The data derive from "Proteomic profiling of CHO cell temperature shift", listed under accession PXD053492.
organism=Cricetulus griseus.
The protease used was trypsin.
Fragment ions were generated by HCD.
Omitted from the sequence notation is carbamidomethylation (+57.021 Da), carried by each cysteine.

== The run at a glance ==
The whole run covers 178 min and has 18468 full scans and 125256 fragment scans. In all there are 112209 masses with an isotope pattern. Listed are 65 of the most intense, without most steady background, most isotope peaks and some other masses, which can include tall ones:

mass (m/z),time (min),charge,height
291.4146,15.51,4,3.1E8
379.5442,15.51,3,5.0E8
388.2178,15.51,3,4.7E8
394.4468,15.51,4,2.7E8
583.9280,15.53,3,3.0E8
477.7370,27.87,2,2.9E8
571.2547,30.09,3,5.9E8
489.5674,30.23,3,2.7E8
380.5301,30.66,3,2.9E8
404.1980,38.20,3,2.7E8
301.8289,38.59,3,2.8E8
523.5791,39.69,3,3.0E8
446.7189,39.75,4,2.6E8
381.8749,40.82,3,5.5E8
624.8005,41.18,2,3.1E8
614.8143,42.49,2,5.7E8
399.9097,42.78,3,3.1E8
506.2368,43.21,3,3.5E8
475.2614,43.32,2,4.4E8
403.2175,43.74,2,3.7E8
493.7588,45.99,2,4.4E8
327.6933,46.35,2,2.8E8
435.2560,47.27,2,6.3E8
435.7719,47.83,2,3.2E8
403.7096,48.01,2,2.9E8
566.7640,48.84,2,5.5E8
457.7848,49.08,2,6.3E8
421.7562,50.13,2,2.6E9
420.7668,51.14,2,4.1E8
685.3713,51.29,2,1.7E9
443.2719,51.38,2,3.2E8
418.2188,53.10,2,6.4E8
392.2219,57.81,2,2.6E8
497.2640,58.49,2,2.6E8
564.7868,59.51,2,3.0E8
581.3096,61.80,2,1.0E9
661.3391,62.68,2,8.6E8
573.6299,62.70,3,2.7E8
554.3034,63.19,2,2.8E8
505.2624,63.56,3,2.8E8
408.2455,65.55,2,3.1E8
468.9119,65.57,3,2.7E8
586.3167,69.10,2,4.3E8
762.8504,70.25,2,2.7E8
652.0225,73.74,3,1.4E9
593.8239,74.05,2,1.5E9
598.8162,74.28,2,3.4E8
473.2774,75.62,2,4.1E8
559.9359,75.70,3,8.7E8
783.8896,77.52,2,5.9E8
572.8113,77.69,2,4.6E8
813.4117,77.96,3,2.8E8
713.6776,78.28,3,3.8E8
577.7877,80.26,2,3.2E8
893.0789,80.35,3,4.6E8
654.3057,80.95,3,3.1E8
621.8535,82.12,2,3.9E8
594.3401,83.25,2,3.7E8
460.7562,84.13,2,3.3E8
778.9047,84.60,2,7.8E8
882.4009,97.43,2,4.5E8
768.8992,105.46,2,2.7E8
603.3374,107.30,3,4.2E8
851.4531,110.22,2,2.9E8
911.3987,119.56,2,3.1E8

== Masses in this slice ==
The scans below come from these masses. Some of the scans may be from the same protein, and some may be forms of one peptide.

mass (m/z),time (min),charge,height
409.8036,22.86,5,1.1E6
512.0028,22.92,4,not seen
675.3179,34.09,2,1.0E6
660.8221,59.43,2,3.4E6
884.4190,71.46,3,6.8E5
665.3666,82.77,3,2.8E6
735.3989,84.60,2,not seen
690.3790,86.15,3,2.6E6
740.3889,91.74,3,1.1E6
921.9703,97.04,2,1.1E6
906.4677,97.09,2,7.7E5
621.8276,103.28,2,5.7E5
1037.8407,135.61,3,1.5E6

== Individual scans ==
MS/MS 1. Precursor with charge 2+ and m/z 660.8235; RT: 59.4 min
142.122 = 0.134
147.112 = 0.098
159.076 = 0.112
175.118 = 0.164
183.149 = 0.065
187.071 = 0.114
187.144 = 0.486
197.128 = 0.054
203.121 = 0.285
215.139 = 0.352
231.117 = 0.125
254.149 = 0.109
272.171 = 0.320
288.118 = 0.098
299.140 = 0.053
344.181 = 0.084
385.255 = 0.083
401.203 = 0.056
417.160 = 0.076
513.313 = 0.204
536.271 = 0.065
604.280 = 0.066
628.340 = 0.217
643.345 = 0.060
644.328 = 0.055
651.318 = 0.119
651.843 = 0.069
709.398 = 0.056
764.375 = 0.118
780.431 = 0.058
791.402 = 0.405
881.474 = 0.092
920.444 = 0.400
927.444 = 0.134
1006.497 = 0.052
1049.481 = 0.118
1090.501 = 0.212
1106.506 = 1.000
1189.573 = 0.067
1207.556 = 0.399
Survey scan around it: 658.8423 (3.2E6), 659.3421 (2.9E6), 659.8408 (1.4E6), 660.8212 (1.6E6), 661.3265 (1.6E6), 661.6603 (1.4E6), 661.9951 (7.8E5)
Peak assignments:
159.076,internal TG
175.118,y1
187.071,internal GE
187.144,a2
197.128,b2-H2O
215.139,b2
254.149,b3-H2O
272.171,y2
288.118,internal TGE
385.255,y3
401.203,b4
417.160,internal TGEE
513.313,y4
604.280,y10²⁺
628.340,y5
791.402,y6
920.444,y7
1049.481,b9
1106.506,y9
1207.556,y10
Top candidate: ITGEEYDQLPR, confident, 99%
Protein: Deoxynucleoside triphosphate triphosphohydrolase SAMHD1 (A0A8C2M3H4)

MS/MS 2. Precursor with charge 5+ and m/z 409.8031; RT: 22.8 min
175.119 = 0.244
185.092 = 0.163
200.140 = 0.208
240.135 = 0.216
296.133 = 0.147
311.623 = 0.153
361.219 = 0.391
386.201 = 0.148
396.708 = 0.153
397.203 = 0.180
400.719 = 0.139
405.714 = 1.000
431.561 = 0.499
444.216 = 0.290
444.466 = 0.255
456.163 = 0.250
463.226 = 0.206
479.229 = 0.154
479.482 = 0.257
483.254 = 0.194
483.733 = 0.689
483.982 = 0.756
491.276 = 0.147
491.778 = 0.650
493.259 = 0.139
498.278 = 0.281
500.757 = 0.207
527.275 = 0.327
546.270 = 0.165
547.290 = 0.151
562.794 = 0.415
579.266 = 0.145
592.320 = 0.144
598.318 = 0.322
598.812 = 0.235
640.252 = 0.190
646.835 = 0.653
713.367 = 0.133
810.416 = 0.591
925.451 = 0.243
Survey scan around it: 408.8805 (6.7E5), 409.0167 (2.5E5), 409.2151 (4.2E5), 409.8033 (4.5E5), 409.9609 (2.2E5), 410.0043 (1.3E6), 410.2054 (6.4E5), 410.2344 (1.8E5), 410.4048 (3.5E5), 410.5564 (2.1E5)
Peak assignments:
175.119,y1
185.092,internal PS
200.140,internal AK
240.135,internal PAA
296.133,internal GTH
361.219,y3
386.201,internal AAKD
396.708,y7-H2O²⁺
397.203,y7-NH3²⁺
405.714,y7²⁺
431.561,y12³⁺
456.163,internal GTHC
463.226,y8²⁺
483.254,internal PAAKD
498.278,y4
527.275,y9²⁺
546.270,y15³⁺
562.794,y10²⁺
598.318,y11²⁺
646.835,y12²⁺
713.367,y6
810.416,y7
925.451,y8
Top candidate: LGTHCPSPAAKDPNTHSVR, confident, 99%
Protein: GTPase Era, mitochondrial (Eral1, A0A8C2MAT4)

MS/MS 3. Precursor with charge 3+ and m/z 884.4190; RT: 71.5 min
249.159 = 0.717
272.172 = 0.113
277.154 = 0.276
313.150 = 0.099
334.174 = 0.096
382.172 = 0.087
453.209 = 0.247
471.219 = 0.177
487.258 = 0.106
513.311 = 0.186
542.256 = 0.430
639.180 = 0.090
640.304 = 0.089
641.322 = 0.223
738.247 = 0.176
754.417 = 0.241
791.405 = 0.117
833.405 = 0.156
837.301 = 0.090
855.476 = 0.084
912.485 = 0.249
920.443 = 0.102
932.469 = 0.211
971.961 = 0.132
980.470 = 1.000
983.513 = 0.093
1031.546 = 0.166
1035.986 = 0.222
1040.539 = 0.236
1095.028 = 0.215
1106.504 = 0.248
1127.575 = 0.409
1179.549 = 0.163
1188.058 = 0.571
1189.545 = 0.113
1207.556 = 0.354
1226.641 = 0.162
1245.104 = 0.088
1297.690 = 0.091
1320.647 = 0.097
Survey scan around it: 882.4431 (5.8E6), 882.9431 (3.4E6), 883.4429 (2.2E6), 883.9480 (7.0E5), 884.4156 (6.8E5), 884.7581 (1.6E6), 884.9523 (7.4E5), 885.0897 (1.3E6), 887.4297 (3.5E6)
Compared with scan 1, the neutral mass is about 1330.60 Da heavier. Shared peaks include scan 1's y2, y4, y6, y7, y9 and y10.
Peak assignments:
249.159,a2
272.172,y2
277.154,b2
334.174,b3
513.311,y4
640.304,internal PNGQDK
791.405,y6
920.443,y7
971.961,y17-NH3²⁺
980.470,y17²⁺
1035.986,y18-NH3²⁺
1095.028,y19²⁺
1106.504,y9
1179.549,y21-NH3²⁺
1188.058,y21²⁺
1189.545,y10-H2O
1207.556,y10
1320.647,y11
Top candidate: YLGETQPNGQDKITGEEYDQLPR, confident, 99%
Protein: Deoxynucleoside triphosphate triphosphohydrolase SAMHD1 (A0A8C2M3H4)

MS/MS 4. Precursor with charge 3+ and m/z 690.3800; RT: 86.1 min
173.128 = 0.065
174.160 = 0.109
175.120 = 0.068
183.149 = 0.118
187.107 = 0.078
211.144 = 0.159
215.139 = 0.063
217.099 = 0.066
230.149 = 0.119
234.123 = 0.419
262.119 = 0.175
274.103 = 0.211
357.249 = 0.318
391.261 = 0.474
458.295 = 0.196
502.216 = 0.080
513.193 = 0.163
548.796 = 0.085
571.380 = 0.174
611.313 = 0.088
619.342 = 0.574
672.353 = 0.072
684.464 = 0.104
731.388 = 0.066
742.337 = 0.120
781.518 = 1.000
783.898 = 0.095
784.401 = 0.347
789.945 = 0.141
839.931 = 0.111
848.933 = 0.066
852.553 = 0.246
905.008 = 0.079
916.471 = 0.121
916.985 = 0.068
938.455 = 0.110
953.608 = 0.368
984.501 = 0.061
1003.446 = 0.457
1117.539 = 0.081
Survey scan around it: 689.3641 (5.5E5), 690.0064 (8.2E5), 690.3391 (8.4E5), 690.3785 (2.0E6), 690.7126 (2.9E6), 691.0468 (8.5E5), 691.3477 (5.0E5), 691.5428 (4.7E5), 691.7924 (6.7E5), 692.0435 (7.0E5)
Peak assignments:
183.149,internal PL-CO
211.144,internal PL
215.139,internal IT
230.149,internal TK
234.123,a2
262.119,b2
357.249,y3
391.261,y7²⁺
458.295,y4
513.193,internal PQDGD
571.380,y5
684.464,y6
781.518,y7
789.945,y15²⁺
852.553,y8
953.608,y9
1003.446,b9
Top candidate: NFTKPQDGDITAPLITPLK, confident, 99%
Protein: Deoxynucleoside triphosphate triphosphohydrolase SAMHD1 (A0A8C2M3H4)

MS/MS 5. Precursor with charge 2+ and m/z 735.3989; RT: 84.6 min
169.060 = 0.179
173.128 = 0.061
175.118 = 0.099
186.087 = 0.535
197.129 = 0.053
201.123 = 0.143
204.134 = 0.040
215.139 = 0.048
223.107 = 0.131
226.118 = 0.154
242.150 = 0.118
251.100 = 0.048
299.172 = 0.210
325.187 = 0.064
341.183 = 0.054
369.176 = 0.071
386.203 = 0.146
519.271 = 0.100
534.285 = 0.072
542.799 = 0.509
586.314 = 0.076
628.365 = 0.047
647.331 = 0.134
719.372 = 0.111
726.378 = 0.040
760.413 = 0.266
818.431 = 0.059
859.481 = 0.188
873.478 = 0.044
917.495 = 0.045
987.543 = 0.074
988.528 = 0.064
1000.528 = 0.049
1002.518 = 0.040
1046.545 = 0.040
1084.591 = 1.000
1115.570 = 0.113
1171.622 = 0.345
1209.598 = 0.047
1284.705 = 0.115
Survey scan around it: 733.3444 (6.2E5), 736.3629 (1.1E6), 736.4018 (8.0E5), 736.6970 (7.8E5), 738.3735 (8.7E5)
Peak assignments:
169.060,b2-NH3
173.128,internal LS-CO
175.118,y1
186.087,b2
201.123,internal LS
226.118,internal PQ
242.150,internal QL
299.172,b3
325.187,internal PQV
369.176,b4-NH3
386.203,b4
519.271,y4
534.285,y9-NH3²⁺
542.799,y9²⁺
586.314,y10²⁺
647.331,y5
760.413,y6
859.481,y7
987.543,y8
1084.591,y9
1171.622,y10
1284.705,y11
Top candidate: GQLSPQVLQCLAR, confident, 99%
Protein: GTPase Era, mitochondrial (Eral1, A0A8C2MAT4)

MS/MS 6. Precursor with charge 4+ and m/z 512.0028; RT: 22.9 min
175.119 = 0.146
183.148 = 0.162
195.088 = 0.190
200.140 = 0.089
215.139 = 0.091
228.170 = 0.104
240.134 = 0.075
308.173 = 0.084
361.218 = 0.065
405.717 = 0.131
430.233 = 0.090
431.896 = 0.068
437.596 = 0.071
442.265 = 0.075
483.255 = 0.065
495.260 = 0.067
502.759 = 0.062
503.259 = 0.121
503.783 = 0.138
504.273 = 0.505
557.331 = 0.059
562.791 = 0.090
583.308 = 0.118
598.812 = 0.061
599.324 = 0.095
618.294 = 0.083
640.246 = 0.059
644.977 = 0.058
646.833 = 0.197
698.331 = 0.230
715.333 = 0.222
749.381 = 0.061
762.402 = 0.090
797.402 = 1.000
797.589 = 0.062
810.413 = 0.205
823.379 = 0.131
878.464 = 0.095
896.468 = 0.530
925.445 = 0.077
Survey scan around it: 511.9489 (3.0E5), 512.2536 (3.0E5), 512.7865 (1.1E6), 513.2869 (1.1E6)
Same neutral mass as scan 2, in a different charge state and at about the same time. Recurring here: scan 2's y1, y3, y7, y7²⁺, y8, y10²⁺ and y12²⁺.
Peak assignments:
175.119,y1
240.134,internal PAA
361.218,y3
405.717,y7²⁺
483.255,internal PAAKD
562.791,y10²⁺
599.324,y5
618.294,b12²⁺
646.833,y12²⁺
715.333,b14-NH3²⁺
810.413,y7
925.445,y8
Top candidate: LGTHCPSPAAKDPNTHSVR, fairly confident, 90%
Protein: GTPase Era, mitochondrial (Eral1, A0A8C2MAT4)
Likely co-fragmented peptide: KVVDYTTAK [z=2] - b2 228.170, b4 442.265, y5 583.308, y6 698.331, y7 797.402, b8 878.464, y8 896.468

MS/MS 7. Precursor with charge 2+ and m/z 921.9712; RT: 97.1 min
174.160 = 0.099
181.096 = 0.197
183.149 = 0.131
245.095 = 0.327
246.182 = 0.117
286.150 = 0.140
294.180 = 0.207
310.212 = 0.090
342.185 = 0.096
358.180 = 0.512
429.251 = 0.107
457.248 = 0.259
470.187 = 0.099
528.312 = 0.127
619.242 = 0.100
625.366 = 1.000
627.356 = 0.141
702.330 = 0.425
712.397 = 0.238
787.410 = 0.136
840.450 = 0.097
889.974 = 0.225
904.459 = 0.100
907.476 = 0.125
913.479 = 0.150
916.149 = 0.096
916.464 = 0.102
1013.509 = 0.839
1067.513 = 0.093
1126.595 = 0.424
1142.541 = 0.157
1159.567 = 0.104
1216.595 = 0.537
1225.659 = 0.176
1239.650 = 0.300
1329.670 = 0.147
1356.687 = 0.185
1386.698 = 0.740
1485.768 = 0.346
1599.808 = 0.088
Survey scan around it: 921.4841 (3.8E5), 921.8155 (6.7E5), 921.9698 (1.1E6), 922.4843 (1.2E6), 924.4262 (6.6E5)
Peak assignments:
181.096,b2-CH4SO
245.095,b2
246.182,y2
294.180,b3-CH4SO
310.212,internal PIV
358.180,b3
429.251,a4
457.248,b4
528.312,y5
625.366,y6
627.356,b6
712.397,y7
840.450,y8
889.974,prec-CH4SO²⁺
1142.541,y10-NH3
1159.567,y10
1216.595,y11
1329.670,y12
1386.698,y13
1485.768,y14
Top candidate: M(ox)PIVGLGTW(diox)QSPPGQVK, fairly confident, 85%
Protein: Aldose reductase-related protein 2 (AKR1B8, O08782)

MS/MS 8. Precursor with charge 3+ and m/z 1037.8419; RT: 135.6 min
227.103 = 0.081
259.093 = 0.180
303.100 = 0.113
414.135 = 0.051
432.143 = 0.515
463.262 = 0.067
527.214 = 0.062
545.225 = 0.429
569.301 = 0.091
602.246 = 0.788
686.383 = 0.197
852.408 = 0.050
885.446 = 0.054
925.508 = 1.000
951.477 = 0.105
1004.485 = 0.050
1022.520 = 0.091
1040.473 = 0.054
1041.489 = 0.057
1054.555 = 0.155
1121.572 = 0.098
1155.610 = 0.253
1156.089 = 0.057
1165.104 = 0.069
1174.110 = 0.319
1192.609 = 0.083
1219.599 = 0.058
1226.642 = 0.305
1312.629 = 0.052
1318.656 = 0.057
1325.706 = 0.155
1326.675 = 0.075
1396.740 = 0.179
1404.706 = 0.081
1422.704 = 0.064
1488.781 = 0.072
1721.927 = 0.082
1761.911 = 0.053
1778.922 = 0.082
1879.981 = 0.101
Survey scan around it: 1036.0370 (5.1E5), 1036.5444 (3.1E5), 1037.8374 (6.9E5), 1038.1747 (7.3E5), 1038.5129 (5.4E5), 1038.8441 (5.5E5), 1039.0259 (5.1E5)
Peak assignments:
227.103,internal PE
259.093,internal EE
303.100,b2
414.135,b3-H2O
432.143,b3
463.262,y9²⁺
527.214,b4-H2O
545.225,b4
569.301,y11-H2O²⁺
602.246,b5
686.383,y6
925.508,y9
1054.555,y10
1155.610,y11
1165.104,y24-H2O²⁺
1174.110,y24²⁺
1226.642,y12
1325.706,y13
1396.740,y14
1721.927,y17
1761.911,y18-NH3
1778.922,y18
1879.981,y19
Top candidate: (ac)-MEELGYPEAGLTGPEVAVATEPAAPSLVDR, confident, 99%
Protein: Protein Abitram (Abitram, G3H9F6)

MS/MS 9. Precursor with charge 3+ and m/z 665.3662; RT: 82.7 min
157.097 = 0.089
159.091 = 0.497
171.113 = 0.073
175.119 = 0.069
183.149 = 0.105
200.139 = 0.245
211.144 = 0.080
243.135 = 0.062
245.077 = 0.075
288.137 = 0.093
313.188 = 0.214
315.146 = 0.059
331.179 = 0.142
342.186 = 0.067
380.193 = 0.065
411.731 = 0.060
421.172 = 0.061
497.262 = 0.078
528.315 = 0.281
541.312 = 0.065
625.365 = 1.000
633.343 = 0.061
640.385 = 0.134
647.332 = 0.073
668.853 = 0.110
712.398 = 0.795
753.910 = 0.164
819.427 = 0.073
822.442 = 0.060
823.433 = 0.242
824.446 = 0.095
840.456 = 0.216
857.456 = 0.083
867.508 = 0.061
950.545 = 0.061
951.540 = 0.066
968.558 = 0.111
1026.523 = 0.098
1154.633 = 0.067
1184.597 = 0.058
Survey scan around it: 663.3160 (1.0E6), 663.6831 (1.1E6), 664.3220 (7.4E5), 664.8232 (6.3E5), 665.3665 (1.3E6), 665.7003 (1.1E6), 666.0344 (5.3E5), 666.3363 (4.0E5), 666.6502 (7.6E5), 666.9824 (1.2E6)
Against scan 7, the neutral mass is about 151.15 Da heavier. The peaks in common include that scan's y5, y6, y7 and y8.
Peak assignments:
157.097,internal VG
159.091,immonium W
171.113,internal GL
183.149,internal PI-CO
200.139,b2
211.144,internal PI
313.188,y6²⁺
315.146,internal WQ
331.179,b3
342.186,internal MPI
380.193,internal PPGQ
411.731,y8-H2O²⁺
528.315,y5
541.312,b5
625.365,y6
633.343,b12-NH3²⁺
640.385,b6
668.853,y13-H2O²⁺
712.398,y7
822.442,y8-H2O
823.433,y8-NH3
840.456,y8
867.508,b9
950.545,b10-H2O
951.540,b10-NH3
968.558,b10
1026.523,y9
1154.633,b11
1184.597,y11
Top candidate: AKMPIVGLGTWQSPPGQVK, confident, 99%
Protein: Aldose reductase-related protein 2 (AKR1B8, O08782)

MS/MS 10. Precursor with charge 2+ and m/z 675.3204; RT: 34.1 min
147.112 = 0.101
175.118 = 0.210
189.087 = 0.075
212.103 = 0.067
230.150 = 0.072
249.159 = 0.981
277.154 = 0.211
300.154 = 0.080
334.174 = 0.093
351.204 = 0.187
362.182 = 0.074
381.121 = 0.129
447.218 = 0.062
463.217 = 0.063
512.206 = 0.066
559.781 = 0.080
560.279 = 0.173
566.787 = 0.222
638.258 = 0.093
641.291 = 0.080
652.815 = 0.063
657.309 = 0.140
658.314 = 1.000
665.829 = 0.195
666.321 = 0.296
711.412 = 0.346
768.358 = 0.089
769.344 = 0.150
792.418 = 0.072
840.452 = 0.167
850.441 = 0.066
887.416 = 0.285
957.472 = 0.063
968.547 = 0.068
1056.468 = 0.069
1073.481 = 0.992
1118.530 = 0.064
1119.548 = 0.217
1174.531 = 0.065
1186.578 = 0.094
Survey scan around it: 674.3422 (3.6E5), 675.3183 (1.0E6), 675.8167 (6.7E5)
Peak assignments:
147.112,y1
212.103,internal PN
249.159,a2
277.154,b2
300.154,internal LGE
334.174,b3
447.218,y4
463.217,b4
512.206,internal PNGQD
641.291,y6-NH3
658.314,y6
768.358,y7-H2O
769.344,y7-NH3
887.416,y8
1073.481,y10
Top candidate: YLGETQPNGQDK, confident, 99%
Protein: Deoxynucleoside triphosphate triphosphohydrolase SAMHD1 (A0A8C2M3H4)

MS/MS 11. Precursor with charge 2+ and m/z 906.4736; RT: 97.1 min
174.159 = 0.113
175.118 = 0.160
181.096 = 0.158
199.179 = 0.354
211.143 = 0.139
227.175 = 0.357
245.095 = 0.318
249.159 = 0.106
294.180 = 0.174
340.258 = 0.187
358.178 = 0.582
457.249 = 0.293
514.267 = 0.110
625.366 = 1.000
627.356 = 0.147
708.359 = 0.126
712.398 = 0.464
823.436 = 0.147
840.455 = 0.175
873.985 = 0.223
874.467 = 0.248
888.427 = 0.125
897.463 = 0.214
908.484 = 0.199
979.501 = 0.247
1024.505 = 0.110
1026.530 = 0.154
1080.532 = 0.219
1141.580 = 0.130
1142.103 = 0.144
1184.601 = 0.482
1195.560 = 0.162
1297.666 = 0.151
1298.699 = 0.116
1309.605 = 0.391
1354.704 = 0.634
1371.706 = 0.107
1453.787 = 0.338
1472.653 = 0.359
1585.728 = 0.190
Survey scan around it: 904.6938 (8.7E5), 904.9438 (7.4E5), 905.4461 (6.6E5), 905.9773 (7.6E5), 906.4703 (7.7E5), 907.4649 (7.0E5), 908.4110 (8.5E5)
Peak assignments:
181.096,b2-CH4SO
211.143,internal PI
245.095,b2
294.180,b3-CH4SO
358.178,b3
457.249,b4
514.267,b5
625.366,y6
627.356,b6
712.398,y7
823.436,y8-NH3
840.455,y8
897.463,prec-NH3²⁺
1026.530,y9
1184.601,y11
1354.704,y13
1453.787,y14
Top candidate: M(ox)PIVGLGTWQSPPGQVK with an M+1 precursor, fairly confident, 95%
Protein: Aldose reductase-related protein 2 (AKR1B8, O08782)

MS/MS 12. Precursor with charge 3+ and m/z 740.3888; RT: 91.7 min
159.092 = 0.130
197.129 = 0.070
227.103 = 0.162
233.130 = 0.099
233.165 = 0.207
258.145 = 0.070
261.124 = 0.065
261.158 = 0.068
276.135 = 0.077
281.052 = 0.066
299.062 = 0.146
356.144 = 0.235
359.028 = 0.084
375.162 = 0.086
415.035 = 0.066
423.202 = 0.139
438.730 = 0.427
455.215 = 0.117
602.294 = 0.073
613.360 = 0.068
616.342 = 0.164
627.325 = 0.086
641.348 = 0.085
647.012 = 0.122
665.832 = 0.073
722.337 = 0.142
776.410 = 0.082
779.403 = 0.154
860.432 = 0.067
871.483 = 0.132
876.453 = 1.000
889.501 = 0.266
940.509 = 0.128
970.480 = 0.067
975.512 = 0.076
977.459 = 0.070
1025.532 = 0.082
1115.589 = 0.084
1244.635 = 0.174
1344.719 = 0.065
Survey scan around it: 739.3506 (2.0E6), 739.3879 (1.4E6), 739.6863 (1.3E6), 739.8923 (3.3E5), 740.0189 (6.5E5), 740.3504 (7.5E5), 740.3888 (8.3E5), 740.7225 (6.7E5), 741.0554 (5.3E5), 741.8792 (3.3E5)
Peak assignments:
197.129,internal VP
227.103,internal PE
233.130,internal PY-CO
258.145,b2
261.124,internal PY
356.144,internal PEE
375.162,internal PYN
438.730,y7²⁺
455.215,internal PEEV
602.294,internal PYNVQ
613.360,b5
616.342,y5
665.832,y11²⁺
776.410,b6
779.403,y6
871.483,b7-H2O
876.453,y7
889.501,b7
975.512,y8
1115.589,b9
1244.635,b10
Top candidate: EKLLEYLPEEVPYNVQQK, confident, 99%
Protein: GTPase Era, mitochondrial (Eral1, A0A8C2MAT4)

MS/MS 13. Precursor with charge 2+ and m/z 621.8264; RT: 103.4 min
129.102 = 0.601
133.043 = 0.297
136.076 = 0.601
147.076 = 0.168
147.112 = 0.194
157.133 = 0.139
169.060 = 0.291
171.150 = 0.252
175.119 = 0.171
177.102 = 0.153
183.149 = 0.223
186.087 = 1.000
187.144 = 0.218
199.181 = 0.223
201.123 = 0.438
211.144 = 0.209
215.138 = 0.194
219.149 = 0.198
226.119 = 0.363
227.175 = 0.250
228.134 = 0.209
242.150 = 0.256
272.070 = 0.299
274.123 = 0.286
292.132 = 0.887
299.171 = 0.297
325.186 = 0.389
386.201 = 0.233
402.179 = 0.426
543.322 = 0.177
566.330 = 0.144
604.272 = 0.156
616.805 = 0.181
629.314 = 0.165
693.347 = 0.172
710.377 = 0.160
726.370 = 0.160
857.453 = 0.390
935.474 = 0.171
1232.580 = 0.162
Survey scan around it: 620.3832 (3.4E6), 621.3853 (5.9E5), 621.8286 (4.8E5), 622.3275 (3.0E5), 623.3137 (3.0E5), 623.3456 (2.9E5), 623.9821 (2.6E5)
Against scan 5, this peptide measures about 227.14 Da lighter. The peaks in common include scan 5's b2, b3 and b4. Shifted by that mass: that scan's y4 to 292.132 (y2 here), y9 to 857.453 (y7 here).
Peak assignments:
133.043,immonium C(cam)
169.060,b2-NH3
186.087,b2
274.123,y2-H2O
292.132,y2
299.171,b3
325.186,internal PQV
386.201,b4
402.179,y3-H2O
566.330,internal PQVLQ
710.377,b7
857.453,y7
Top candidate: GQLSPQVLQCL, confident, 99%
Protein: GTPase Era, mitochondrial (Eral1, A0A8C2MAT4)

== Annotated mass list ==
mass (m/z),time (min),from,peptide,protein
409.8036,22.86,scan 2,LGTHCPSPAAKDPNTHSVR,Eral1
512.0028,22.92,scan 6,LGTHCPSPAAKDPNTHSVR,Eral1
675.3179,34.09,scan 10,YLGETQPNGQDK,Deoxynucleoside triphosphate triphosphohydrolase SAMHD1 (A0A8C2M3H4)
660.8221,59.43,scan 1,ITGEEYDQLPR,Deoxynucleoside triphosphate triphosphohydrolase SAMHD1 (A0A8C2M3H4)
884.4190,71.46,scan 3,YLGETQPNGQDKITGEEYDQLPR,Deoxynucleoside triphosphate triphosphohydrolase SAMHD1 (A0A8C2M3H4)
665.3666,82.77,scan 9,AKMPIVGLGTWQSPPGQVK,AKR1B8
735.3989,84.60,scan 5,GQLSPQVLQCLAR,Eral1
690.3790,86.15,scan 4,NFTKPQDGDITAPLITPLK,Deoxynucleoside triphosphate triphosphohydrolase SAMHD1 (A0A8C2M3H4)
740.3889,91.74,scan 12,EKLLEYLPEEVPYNVQQK,Eral1
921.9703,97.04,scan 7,M(ox)PIVGLGTW(diox)QSPPGQVK,AKR1B8
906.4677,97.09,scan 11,M(ox)PIVGLGTWQSPPGQVK with an M+1 precursor,AKR1B8
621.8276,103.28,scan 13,GQLSPQVLQCL,Eral1
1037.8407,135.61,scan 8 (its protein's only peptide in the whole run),(ac)-MEELGYPEAGLTGPEVAVATEPAAPSLVDR,Abitram (rests on one peptide)

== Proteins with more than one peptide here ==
- Scans 1, 3, 4 and 10: 4 peptides of Deoxynucleoside triphosphate triphosphohydrolase SAMHD1 (A0A8C2M3H4). These scans cover residues 497-519 and 618-636 of its 657 residues.
- Scans 2, 5, 6, 12 and 13: 4 peptides of GTPase Era, mitochondrial (Eral1, A0A8C2MAT4). These scans cover residues 214-226, 275-293 and 355-372 of its 438 residues.
- Scans 7, 9 and 11: 2 peptides of Aldose reductase-related protein 2 (AKR1B8, O08782). These scans cover residues 11-29 of its 316 residues.